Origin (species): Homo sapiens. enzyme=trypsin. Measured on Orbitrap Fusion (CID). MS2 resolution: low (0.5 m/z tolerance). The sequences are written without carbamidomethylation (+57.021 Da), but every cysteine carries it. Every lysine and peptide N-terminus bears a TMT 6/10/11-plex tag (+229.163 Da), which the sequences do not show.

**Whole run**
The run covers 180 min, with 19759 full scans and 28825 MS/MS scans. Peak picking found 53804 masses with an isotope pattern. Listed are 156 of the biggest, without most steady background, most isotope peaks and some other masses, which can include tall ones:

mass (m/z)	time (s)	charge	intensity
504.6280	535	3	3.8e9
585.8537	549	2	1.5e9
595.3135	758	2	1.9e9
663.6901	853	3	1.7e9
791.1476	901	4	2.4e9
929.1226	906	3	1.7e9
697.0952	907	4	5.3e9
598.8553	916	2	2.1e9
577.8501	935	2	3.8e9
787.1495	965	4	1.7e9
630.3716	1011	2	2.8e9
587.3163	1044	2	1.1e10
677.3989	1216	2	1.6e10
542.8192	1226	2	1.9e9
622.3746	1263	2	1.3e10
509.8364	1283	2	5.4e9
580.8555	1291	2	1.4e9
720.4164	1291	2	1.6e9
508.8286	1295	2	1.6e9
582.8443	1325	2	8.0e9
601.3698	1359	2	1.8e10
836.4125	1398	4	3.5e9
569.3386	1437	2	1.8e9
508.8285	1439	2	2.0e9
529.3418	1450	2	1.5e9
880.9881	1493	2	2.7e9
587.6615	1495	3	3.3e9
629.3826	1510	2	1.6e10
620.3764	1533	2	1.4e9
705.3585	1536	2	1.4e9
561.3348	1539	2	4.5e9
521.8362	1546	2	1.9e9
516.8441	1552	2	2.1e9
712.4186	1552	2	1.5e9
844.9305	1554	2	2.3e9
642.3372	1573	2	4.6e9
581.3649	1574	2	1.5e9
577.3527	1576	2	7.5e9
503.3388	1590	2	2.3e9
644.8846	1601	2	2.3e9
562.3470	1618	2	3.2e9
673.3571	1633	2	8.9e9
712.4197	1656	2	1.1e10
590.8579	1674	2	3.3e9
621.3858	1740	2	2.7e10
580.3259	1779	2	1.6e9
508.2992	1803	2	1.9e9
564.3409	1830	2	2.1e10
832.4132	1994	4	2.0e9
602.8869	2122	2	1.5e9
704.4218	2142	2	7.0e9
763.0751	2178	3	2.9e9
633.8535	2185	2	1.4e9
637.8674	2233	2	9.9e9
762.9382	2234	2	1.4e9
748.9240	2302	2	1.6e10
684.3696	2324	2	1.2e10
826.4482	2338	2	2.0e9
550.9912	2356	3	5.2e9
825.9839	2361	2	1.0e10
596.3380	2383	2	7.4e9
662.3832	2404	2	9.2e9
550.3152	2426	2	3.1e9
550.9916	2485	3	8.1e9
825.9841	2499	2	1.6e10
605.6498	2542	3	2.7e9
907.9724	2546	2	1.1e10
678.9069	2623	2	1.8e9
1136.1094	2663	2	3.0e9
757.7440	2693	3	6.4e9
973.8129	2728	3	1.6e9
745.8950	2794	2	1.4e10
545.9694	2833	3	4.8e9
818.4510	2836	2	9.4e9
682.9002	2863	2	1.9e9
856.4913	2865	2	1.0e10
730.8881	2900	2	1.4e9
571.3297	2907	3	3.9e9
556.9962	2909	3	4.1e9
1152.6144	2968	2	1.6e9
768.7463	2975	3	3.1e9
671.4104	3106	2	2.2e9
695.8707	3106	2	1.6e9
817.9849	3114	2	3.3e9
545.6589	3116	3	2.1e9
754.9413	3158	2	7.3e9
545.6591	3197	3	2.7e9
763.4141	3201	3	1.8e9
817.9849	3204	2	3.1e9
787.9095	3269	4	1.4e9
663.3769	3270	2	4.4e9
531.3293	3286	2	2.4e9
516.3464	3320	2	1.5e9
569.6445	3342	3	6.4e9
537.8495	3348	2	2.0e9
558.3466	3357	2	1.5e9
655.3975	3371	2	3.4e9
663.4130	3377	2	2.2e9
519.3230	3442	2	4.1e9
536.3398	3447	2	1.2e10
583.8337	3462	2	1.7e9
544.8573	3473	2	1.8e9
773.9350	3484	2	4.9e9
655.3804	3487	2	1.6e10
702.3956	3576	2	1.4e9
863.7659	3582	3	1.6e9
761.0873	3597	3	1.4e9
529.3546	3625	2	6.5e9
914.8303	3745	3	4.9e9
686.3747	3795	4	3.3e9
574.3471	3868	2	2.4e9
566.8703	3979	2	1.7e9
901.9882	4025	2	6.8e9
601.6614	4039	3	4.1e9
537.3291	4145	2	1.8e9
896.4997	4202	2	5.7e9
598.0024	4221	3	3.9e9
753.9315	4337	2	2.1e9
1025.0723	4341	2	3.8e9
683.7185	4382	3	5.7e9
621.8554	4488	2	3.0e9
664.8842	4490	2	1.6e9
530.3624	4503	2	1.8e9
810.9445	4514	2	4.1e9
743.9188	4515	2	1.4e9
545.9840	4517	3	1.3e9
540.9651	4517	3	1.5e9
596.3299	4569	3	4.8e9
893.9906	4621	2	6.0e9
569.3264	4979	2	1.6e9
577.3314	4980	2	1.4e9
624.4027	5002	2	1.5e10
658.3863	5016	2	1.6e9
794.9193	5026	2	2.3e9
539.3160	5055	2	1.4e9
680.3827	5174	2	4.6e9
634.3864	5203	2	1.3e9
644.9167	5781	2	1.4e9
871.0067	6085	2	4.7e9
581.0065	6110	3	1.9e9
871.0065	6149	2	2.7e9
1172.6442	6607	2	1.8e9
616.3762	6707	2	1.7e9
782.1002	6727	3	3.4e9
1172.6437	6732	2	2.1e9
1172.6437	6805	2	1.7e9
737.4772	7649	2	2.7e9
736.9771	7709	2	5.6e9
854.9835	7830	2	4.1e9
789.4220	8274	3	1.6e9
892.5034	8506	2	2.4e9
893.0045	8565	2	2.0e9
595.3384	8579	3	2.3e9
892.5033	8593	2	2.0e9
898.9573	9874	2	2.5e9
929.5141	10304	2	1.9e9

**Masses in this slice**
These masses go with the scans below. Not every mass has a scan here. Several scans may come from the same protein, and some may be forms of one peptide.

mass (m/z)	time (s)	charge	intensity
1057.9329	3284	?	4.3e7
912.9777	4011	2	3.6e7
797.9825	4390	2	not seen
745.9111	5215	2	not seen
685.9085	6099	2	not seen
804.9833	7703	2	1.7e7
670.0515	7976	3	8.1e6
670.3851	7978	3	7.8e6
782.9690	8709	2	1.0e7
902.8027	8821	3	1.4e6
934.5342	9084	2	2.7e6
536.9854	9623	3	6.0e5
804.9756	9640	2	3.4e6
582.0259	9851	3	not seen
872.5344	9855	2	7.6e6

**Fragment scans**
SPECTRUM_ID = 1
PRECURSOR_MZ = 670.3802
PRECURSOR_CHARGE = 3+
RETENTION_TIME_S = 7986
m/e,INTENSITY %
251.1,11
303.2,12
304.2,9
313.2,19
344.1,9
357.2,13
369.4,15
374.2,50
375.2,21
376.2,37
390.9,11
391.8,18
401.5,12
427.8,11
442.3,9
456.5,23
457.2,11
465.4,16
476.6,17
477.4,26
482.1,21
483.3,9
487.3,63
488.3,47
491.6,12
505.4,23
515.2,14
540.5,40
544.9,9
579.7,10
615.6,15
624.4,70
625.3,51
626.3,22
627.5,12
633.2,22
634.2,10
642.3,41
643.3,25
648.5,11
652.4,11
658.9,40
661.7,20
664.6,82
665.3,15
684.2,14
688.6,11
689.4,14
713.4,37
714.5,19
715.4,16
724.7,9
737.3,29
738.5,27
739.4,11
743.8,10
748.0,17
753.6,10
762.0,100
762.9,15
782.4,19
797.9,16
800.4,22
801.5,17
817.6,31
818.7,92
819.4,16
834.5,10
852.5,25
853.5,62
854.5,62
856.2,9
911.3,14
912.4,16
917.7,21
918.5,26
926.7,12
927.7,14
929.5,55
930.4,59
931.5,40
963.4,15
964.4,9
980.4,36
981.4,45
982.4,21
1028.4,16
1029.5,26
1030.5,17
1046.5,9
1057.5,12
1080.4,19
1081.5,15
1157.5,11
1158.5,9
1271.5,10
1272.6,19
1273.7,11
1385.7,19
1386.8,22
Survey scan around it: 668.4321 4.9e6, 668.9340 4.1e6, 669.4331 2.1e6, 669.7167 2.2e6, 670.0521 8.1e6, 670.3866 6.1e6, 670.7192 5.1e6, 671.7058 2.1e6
Suggested sequence: LVSLASEVQ[+0.9840]DLHLAQR [0.95]
From: Membrane-bound acylglycerophosphatidylinositol O-acyltransferase MBOAT7 (MBOAT7, Q96N66)
Ions assigned:
y2	303.2
y3	374.2
b2	442.3
y4	487.3
y9^2	540.5
y5	624.4
b4	642.3
parent-H2O^3	664.6
y12^2 or b11-H2O^2	684.2
b5	713.4
b5 iso1	714.5
y6	737.3
b12^2	762.0
b6-H2O	782.4
b6	800.4
b13^2	818.7
y7	852.5
b7	929.5
y8	981.4
y8 iso1	982.4
y9	1080.4
y9 iso1	1081.5
b10	1272.6
b10 iso1	1273.7
b11	1385.7

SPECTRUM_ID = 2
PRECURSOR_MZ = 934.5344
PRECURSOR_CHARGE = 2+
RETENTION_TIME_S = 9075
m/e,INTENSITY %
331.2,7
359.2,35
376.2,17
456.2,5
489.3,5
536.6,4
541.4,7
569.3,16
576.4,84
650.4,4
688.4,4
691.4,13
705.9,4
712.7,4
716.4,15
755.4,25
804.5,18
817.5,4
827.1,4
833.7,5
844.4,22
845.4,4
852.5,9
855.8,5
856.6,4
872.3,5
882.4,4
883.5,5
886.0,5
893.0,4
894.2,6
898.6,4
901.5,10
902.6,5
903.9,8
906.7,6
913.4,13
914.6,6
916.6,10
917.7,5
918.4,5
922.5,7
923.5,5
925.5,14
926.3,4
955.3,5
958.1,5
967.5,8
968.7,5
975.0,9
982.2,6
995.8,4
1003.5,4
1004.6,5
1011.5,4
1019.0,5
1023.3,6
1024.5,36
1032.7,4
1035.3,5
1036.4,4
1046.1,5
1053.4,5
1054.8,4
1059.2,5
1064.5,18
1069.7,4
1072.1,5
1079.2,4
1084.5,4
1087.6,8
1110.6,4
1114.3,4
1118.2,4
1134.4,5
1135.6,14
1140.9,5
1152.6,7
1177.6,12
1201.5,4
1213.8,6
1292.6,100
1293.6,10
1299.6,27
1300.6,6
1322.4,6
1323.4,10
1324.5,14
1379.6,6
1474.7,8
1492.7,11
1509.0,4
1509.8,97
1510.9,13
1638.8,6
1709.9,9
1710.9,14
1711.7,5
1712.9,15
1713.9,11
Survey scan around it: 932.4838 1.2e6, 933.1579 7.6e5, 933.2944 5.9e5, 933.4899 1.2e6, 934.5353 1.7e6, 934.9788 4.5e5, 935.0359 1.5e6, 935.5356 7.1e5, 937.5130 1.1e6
Suggested sequence: EPIFQGYIDSLK [0.99]
From: Keratin, type II cytoskeletal 2 epidermal (KRT2, P35908) (or a close relative), a common contaminant
Ions assigned:
a1	331.2
b1	359.2
y1	376.2
b2	456.2
y2	489.3
a3	541.4
b3	569.3
y3	576.4
y9^2	650.4
a4	688.4
y4	691.4
b4	716.4
y11^2	755.4
y5	804.5
b5	844.4
b5 iso1	845.4
b6-H2O	883.5
b6	901.5
b6 iso1	902.6
parent-H2O^2	925.5
y6	967.5
y6 iso1	968.7
y7	1024.5
b7	1064.5
y8-NH3	1135.6
y8	1152.6
b8	1177.6
b9	1292.6
b9 iso1	1293.6
y9	1299.6
y9 iso1	1300.6
b10	1379.6
b11-H2O	1474.7
b11	1492.7
y11	1509.8
y11 iso1	1510.9

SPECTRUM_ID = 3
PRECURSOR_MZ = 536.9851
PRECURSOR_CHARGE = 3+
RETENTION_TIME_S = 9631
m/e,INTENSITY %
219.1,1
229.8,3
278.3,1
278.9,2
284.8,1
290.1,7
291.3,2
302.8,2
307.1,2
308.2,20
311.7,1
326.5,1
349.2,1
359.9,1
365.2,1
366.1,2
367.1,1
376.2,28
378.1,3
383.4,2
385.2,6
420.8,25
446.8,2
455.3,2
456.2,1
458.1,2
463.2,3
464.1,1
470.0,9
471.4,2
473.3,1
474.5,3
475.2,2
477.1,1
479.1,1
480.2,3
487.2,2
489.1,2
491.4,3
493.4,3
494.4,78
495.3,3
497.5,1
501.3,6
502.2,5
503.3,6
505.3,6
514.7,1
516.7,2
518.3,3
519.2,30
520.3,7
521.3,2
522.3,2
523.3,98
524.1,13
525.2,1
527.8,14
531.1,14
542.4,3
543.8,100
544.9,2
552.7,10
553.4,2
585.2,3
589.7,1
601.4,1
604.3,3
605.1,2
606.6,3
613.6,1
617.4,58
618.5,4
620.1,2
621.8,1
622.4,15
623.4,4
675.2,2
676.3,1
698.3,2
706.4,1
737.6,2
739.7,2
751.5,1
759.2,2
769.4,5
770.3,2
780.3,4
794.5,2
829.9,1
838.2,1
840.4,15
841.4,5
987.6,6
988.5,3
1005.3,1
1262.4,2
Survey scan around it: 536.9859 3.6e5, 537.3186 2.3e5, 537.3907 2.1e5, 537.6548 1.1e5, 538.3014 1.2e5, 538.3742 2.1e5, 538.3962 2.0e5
Suggested sequence: EPELAAFVFK [0.98]
From: Rho guanine nucleotide exchange factor TIAM1 (TIAM1, Q13009)
Ions assigned:
y1	376.2
b6^2 or y5^2	420.8
b7^2	494.4
y2-H2O	505.3
y2	523.3
y2 iso1	524.1
parent-H2O^3	531.1
b8^2	543.8
b3	585.2
y3-H2O	604.3
b9^2	617.4
y3	622.4
y3 iso1	623.4
b6 or y5	840.4
b7	987.6
b7 iso1	988.5

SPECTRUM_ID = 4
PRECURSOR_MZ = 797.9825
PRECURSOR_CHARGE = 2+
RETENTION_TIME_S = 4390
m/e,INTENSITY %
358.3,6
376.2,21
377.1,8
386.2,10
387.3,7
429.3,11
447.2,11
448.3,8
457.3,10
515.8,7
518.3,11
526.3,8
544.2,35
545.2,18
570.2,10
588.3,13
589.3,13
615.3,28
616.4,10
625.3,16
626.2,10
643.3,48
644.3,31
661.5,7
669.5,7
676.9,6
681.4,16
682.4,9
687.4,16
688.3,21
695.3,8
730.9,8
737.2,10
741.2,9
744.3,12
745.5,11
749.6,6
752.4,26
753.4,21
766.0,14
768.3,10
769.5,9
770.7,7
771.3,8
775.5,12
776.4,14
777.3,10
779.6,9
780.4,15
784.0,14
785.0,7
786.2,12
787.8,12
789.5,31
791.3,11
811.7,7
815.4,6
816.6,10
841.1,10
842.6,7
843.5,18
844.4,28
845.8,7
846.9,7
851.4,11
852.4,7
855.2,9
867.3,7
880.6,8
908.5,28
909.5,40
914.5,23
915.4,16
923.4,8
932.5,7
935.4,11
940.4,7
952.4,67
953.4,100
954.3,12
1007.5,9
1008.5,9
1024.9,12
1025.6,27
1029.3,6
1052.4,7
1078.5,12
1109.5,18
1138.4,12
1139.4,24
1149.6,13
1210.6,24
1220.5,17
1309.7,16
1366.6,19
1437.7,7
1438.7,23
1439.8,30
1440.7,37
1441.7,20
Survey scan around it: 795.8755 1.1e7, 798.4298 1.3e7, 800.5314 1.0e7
Suggested sequence: GVTTVGVAYAAK [0.90]
From: Putative cytochrome b-c1 complex subunit Rieske-like protein 1 (UQCRFS1P1, P0C7P4) (or a close relative)
Ions assigned:
y1	376.2
y1 iso1	377.1
b2	386.2
y2-H2O	429.3
y2	447.2
y3	518.3
b4	588.3
b5-H2O	669.5
y4	681.4
y4 iso1	682.4
b5	687.4
b6	744.3
y5	752.4
a7	815.4
b7	843.5
y6	851.4
y6 iso1	852.4
y7	908.5
b8	914.5
b8 iso1	915.4
y8	1007.5

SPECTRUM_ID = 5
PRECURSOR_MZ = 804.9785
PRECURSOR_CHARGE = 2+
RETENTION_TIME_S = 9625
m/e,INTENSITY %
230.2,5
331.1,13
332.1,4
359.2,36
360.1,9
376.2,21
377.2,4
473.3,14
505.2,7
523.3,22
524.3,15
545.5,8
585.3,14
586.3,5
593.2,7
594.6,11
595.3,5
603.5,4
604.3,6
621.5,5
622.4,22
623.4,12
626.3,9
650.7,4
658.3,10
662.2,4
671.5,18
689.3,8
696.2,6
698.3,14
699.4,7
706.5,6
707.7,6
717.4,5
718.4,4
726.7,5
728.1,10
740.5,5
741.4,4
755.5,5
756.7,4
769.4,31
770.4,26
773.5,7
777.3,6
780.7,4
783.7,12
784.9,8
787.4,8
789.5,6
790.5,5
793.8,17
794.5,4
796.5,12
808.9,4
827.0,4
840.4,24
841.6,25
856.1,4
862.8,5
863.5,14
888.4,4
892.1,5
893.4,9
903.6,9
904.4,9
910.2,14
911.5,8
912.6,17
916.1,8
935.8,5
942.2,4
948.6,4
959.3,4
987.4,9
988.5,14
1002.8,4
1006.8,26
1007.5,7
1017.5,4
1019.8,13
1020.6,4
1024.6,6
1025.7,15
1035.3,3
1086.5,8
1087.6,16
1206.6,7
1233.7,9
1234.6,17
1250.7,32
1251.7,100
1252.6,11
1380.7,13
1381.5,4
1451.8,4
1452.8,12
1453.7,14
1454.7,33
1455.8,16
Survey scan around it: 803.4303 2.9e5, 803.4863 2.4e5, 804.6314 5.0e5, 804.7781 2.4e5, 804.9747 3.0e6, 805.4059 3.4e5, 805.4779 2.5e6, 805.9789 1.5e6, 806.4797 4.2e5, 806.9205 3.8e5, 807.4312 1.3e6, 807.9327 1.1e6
Same neutral mass as scan 3, at another charge and at about the same time. Shared peaks include that scan's b3, b7, y1, y2 and y3.
Suggested sequence: EPELAAFVFK [0.99]
From: Rho guanine nucleotide exchange factor TIAM1 (TIAM1, Q13009)
Ions assigned:
a1	331.1
b1	359.2
b1 iso1	360.1
y1	376.2
y1 iso1	377.2
y2-H2O	505.2
y2	523.3
b3	585.3
b3 iso1	586.3
y3-H2O	604.3
y3	622.4
y3 iso1	623.4
b4	698.3
b4 iso1	699.4
y4 or b5	769.4
y5 or b6	840.4
y6	911.5
b7	987.4
y7	1024.6
b8	1086.5
b9	1233.7
y9	1250.7

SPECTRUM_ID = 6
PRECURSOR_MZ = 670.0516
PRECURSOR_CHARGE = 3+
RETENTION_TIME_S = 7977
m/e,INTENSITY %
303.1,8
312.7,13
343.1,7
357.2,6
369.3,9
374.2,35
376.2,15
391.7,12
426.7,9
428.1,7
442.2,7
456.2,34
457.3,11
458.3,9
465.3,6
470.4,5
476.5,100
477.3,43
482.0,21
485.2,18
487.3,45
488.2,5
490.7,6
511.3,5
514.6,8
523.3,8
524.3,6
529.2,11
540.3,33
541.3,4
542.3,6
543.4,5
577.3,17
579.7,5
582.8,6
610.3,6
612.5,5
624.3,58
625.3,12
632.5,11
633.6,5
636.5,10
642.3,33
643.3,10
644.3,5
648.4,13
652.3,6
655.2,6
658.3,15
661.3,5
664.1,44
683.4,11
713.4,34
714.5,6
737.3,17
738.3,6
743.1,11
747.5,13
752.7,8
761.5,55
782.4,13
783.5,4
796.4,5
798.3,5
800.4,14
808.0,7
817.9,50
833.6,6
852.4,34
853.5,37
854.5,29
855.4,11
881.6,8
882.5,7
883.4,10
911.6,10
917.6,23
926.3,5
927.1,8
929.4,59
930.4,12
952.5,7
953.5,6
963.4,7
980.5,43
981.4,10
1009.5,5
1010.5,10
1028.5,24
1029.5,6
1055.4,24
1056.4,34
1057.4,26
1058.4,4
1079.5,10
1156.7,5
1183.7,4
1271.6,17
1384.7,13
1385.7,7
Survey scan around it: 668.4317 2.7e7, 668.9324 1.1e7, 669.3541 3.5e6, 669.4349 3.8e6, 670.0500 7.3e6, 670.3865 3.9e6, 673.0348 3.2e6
Relative to scan 1, the neutral mass is about 0.99 Da lighter. The peaks in common include that scan's b7, y2, y3, y4, y5, y6, y7 and y9^2.
Suggested sequence: LVSLASEVQDLHLAQR [0.99]
From: Membrane-bound acylglycerophosphatidylinositol O-acyltransferase MBOAT7 (MBOAT7, Q96N66)
Ions assigned:
y2	303.1
b1	343.1
y6^2	369.3
y3	374.2
y7^2 or y11-H2O^3	426.7
b2	442.2
y12^3	456.2
y4	487.3
y4 iso1	488.2
y8^2	490.7
b3-H2O	511.3
b8^2	514.6
b3	529.2
y9^2	540.3
y5	624.3
y5 iso1	625.3
b10^2	636.5
b4	642.3
b4 iso1	643.3
y11^2	648.4
parent-H2O^3	664.1
b5	713.4
b5 iso1	714.5
y6	737.3
y6 iso1	738.3
b12^2	761.5
b6-H2O	782.4
b6-H2O iso1	783.5
b6	800.4
b13^2	817.9
y15^2	833.6
y7	852.4
b14^2	853.5
b7-H2O	911.6
b15^2	917.6
b7	929.4
b7 iso1	930.4
y8	980.5
y8 iso1	981.4
b8-H2O	1010.5
b8	1028.5
b8 iso1	1029.5
y9	1079.5
b9	1156.7
b10	1271.6
b11	1384.7
b11 iso1	1385.7

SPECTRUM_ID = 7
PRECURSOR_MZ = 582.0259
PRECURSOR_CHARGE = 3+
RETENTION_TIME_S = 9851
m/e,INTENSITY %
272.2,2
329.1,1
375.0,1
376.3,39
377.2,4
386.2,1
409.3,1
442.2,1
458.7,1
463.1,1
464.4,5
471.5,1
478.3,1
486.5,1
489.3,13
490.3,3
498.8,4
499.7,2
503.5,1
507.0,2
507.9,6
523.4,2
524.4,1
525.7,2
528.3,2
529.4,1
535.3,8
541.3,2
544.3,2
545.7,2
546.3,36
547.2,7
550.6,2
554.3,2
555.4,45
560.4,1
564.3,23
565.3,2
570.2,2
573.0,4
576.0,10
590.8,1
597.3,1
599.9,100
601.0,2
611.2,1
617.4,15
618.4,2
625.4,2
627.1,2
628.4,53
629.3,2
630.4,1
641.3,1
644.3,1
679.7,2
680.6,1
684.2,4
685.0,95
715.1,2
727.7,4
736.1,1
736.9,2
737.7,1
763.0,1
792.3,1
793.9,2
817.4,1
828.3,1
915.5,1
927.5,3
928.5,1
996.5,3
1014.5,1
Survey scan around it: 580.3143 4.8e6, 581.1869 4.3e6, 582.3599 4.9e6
Suggested sequence: EDQILVSLAGLK [0.99]
From: TBC1 domain family member 5 (TBC1D5, Q92609)
Ions assigned:
y1	376.3
y1 iso1	377.2
b6^2	464.4
y2	489.3
y2 iso1	490.3
b7-H2O^2	498.8
b7^2	507.9
y3-H2O	528.3
y3-H2O iso1	529.4
y3	546.3
y3 iso1	547.2
b8-H2O^2	555.4
b8^2	564.3
parent-H2O^3	576.0
b9^2	599.9
y4	617.4
y4 iso1	618.4
b10^2	628.4
b11^2	685.0
b6	927.5
b6 iso1	928.5
b7-H2O	996.5

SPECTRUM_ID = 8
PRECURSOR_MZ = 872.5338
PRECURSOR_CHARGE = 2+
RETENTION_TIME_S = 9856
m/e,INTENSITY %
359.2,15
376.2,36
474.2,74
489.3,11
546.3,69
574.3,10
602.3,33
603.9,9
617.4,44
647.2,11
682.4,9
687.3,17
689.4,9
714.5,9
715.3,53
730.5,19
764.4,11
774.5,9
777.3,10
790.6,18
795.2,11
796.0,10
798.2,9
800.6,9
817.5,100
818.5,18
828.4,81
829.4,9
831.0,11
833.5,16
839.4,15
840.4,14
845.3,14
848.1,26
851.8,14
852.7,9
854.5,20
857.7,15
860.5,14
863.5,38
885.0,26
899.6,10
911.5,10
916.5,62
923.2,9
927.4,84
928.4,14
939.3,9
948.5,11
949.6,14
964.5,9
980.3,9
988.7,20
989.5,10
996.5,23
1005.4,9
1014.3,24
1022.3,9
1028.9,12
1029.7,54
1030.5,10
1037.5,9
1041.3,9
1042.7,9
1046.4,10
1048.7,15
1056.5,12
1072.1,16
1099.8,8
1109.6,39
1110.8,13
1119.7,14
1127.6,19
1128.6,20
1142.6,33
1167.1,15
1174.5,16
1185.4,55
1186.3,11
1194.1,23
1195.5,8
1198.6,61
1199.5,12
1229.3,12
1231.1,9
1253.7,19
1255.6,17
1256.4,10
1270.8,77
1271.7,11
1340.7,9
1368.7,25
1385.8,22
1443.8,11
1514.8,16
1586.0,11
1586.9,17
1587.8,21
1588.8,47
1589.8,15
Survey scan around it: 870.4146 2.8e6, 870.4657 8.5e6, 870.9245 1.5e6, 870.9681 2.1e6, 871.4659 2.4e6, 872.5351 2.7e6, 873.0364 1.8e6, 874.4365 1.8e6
Same neutral mass as scan 7, in a different charge state and at about the same time. Shared peaks include scan 7's b6, y1, y2, y3 and y4.
Suggested sequence: EDQILVSLAGLK [0.99]
From: TBC1 domain family member 5 (TBC1D5, Q92609)
Ions assigned:
b1	359.2
y1	376.2
b2	474.2
y2	489.3
y3	546.3
a3	574.3
b3	602.3
y4	617.4
a4	687.3
b4	715.3
y5	730.5
y6	817.5
y6 iso1	818.5
b5	828.4
b5 iso1	829.4
parent-H2O^2	863.5
y7	916.5
b6	927.4
b6 iso1	928.4
b7-H2O	996.5
y8	1029.7
y8 iso1	1030.5
b8-H2O	1109.6
b8	1127.6
y9	1142.6
b9	1198.6
b9 iso1	1199.5
y10-NH3	1253.7
b10	1255.6
y10	1270.8
y10 iso1	1271.7
b11	1368.7
y11	1385.8

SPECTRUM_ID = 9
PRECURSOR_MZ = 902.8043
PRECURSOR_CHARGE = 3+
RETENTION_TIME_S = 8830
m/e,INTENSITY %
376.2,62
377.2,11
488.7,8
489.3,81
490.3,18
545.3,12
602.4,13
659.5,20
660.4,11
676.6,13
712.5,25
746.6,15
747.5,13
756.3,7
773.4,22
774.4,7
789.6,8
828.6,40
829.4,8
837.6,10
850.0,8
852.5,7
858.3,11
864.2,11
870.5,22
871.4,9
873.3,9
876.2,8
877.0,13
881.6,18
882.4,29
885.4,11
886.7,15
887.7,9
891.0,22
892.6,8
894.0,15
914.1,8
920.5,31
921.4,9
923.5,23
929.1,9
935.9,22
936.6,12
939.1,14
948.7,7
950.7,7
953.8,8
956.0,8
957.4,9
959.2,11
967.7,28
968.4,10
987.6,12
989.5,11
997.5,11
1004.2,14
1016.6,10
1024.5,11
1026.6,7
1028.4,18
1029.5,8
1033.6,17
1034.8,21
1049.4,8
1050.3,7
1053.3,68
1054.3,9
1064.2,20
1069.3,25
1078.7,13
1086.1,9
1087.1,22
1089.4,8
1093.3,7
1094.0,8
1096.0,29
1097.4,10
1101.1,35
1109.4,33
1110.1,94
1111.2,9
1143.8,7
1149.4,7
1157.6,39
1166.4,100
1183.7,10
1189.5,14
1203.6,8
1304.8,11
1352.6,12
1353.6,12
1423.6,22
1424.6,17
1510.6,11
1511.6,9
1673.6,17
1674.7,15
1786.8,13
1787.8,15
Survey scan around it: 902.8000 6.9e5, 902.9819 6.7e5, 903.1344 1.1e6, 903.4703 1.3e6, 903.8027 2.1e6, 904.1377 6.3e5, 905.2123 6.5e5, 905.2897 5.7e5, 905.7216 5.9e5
Suggested sequence: PAFGTNQEDYASYIM[+15.9949]NGIIK [0.99]
From: Vesicle-fusing ATPase (NSF, P46459)
Ions assigned:
y1	376.2
y1 iso1	377.2
y2	489.3
y2 iso1	490.3
b3	545.3
y3	602.4
y4	659.5
b11^2	712.5
y5	773.4
y5 iso1	774.4
b13-H2O^2	828.6
b13^2	837.6
y13^2	881.6
b14^2	894.0
y6	920.5
y6 iso1	921.4
y14-H2O^2	936.6
b15^2	967.7
y7-NH3	1016.6
b16^2	1024.5
y7	1033.6
y16^2 or b17^2	1053.3
b18^2	1109.4
b19^2	1166.4
b9	1189.5
b10	1352.6
b10 iso1	1353.6
b11	1423.6
b11 iso1	1424.6
b12	1510.6
b12 iso1	1511.6
b13	1673.6
b13 iso1	1674.7
b14	1786.8
b14 iso1	1787.8

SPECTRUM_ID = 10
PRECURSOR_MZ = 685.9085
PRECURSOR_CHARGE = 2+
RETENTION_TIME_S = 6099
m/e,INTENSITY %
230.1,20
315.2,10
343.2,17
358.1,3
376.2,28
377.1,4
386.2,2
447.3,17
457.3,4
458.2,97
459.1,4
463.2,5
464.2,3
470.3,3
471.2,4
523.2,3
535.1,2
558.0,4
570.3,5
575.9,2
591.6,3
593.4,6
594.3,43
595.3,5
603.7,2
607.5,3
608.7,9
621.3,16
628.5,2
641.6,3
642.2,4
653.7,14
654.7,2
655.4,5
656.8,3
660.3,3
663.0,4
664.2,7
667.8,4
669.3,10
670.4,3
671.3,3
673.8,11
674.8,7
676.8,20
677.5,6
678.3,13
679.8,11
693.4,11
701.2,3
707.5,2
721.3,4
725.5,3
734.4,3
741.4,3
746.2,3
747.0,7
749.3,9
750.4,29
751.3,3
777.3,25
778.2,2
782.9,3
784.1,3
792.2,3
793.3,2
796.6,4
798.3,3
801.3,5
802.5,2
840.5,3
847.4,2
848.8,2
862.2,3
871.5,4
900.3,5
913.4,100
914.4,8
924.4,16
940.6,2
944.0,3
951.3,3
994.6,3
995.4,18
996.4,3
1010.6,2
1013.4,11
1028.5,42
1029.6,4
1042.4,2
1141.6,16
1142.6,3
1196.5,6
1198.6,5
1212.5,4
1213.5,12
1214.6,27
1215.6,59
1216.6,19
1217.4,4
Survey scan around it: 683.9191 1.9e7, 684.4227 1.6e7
Suggested sequence: IDYGVFAK [0.99]
From: Osteomodulin (OMD, Q99983)
Ions assigned:
a1	315.2
b1	343.2
y1	376.2
y1 iso1	377.1
y2	447.3
b2	458.2
b2 iso1	459.1
a3	593.4
y3	594.3
y3 iso1	595.3
b3	621.3
b4-H2O	660.3
parent-H2O^2	676.8
b4	678.3
y4	693.4
y5	750.4
y5 iso1	751.3
b5	777.3
b5 iso1	778.2
y6	913.4
y6 iso1	914.4
b6	924.4
b7	995.4
b7 iso1	996.4
y7	1028.5
y7 iso1	1029.6

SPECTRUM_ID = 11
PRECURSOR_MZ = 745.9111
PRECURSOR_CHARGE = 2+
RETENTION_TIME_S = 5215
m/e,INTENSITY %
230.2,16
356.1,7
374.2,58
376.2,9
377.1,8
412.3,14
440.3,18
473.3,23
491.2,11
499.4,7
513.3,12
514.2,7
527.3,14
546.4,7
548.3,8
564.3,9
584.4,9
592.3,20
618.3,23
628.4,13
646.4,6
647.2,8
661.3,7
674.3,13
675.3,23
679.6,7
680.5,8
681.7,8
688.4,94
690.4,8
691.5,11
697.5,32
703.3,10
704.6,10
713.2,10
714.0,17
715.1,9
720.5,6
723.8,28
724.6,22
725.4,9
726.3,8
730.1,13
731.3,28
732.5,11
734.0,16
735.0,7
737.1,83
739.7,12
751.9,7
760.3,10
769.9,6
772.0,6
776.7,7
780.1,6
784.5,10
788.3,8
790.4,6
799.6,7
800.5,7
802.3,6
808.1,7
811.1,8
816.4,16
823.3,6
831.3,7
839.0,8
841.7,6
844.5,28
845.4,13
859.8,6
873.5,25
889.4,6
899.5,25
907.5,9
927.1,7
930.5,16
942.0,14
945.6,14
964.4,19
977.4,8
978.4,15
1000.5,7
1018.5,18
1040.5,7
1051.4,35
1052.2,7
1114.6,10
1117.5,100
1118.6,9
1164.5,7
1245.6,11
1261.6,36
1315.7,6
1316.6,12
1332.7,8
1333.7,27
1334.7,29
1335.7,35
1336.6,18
Suggested sequence: PISGFITGDQAR [0.99]
From: Intersectin-1 (ITSN1, Q15811)
Ions assigned:
y3-H2O	356.1
y3	374.2
a2	412.3
b2	440.3
a3	499.4
b3	527.3
b4	584.4
y6	647.2
a5	703.3
b5	731.3
b5 iso1	732.5
parent-H2O^2	737.1
y7	760.3
b6	844.5
b6 iso1	845.4
y8-H2O	889.4
y8	907.5
b7	945.6
y9	964.4
y10	1051.4
y10 iso1	1052.2
b9	1117.5
b9 iso1	1118.6
y11	1164.5
b10	1245.6
b11	1316.6

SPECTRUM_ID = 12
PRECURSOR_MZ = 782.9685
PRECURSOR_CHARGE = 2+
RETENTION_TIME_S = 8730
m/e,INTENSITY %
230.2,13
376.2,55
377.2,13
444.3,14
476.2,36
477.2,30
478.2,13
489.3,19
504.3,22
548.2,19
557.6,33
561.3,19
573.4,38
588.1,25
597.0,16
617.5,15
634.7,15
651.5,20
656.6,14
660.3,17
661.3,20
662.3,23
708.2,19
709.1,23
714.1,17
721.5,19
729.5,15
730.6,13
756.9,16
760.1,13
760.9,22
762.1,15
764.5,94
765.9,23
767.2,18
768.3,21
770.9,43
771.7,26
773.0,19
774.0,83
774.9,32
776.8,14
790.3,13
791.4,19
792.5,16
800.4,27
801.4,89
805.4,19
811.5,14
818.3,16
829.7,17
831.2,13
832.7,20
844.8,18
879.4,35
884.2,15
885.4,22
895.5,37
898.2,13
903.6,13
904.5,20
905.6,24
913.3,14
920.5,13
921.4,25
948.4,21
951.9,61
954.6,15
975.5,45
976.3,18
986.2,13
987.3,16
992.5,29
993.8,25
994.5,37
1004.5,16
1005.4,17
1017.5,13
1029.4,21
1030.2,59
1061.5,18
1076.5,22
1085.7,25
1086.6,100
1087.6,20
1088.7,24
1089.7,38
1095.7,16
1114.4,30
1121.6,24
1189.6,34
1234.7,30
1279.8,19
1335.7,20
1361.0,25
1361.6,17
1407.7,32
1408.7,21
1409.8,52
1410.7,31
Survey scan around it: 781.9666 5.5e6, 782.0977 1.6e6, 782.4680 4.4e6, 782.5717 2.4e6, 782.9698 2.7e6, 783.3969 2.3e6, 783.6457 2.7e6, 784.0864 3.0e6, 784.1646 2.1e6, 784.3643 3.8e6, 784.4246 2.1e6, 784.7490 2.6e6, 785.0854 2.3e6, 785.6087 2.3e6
Suggested sequence: TIEIDFLQK [0.99]
From: Vesicle-fusing ATPase (NSF, P46459)
Ions assigned:
y1	376.2
y1 iso1	377.2
b2	444.3
y2	504.3
y7^2	561.3
b3	573.4
y3	617.5
y4	764.5
parent-H2O^2	774.0
b5	801.4
y5	879.4
a6	920.5
b6	948.4
y6	992.5
b7	1061.5
y7	1121.6
b8	1189.6
y8	1234.7

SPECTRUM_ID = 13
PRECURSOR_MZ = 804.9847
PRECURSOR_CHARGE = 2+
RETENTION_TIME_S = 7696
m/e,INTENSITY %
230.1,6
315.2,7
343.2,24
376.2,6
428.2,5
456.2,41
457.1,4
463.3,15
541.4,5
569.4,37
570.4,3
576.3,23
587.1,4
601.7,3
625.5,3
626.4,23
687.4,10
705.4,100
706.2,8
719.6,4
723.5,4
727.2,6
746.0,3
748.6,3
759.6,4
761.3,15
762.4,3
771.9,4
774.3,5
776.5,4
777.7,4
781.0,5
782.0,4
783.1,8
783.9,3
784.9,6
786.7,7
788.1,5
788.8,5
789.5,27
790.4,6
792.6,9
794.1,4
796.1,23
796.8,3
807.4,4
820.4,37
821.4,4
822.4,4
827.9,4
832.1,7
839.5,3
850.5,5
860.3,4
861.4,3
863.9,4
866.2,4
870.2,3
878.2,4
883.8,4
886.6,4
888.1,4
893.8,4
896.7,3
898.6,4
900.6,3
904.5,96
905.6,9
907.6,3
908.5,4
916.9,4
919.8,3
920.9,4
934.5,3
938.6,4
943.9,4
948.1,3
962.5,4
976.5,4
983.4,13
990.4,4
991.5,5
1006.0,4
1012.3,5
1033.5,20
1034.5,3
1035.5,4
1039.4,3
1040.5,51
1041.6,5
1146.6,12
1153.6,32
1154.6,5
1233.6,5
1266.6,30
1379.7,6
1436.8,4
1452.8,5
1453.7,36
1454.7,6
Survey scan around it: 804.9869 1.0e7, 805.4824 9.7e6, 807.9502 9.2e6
Suggested sequence: LLLGYN[+0.9840]EISK [0.99]
From: Osteomodulin (OMD, Q99983)
Ions assigned:
a1	315.2
b1	343.2
y1	376.2
a2	428.2
b2	456.2
b2 iso1	457.1
y2	463.3
a3	541.4
b3	569.4
b3 iso1	570.4
y3	576.3
b4	626.4
y4-H2O	687.4
y4	705.4
y4 iso1	706.2
b5	789.5
b5 iso1	790.4
parent-H2O^2	796.1
y5	820.4
y5 iso1	821.4
b6	904.5
b6 iso1	905.6
y6	983.4
b7	1033.5
b7 iso1	1034.5
y7	1040.5
y7 iso1	1041.6
b8	1146.6
y8	1153.6
y8 iso1	1154.6
b9	1233.6
y9	1266.6

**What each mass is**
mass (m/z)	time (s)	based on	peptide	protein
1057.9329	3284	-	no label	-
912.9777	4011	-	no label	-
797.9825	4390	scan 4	GVTTVGVAYAAK	UQCRFS1P1 (or a close relative)
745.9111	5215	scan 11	PISGFITGDQAR	ITSN1
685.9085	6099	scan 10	IDYGVFAK	OMD
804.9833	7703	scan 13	LLLGYN[+0.9840]EISK	OMD
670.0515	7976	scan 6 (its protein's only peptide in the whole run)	LVSLASEVQDLHLAQR	MBOAT7 (rests on one peptide)
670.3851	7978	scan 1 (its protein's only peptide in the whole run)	LVSLASEVQ[+0.9840]DLHLAQR	MBOAT7 (rests on one peptide)
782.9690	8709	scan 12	TIEIDFLQK	NSF
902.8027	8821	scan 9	PAFGTNQEDYASYIM[+15.9949]NGIIK	NSF
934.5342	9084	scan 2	EPIFQGYIDSLK	KRT2 (or a close relative), a contaminant
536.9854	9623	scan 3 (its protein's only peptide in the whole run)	EPELAAFVFK	TIAM1 (rests on one peptide)
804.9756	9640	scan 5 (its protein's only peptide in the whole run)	EPELAAFVFK	TIAM1 (rests on one peptide)
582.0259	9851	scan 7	EDQILVSLAGLK	TBC1D5
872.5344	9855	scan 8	EDQILVSLAGLK	TBC1D5

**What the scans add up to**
- Scans 9 and 12: 2 peptides of Vesicle-fusing ATPase (NSF, P46459). These scans cover residues 96-104 and 490-509 of its 744 residues.
- Scans 10 and 13: 2 peptides of Osteomodulin (OMD, Q99983). These scans cover residues 132-139 and 167-176 of its 421 residues.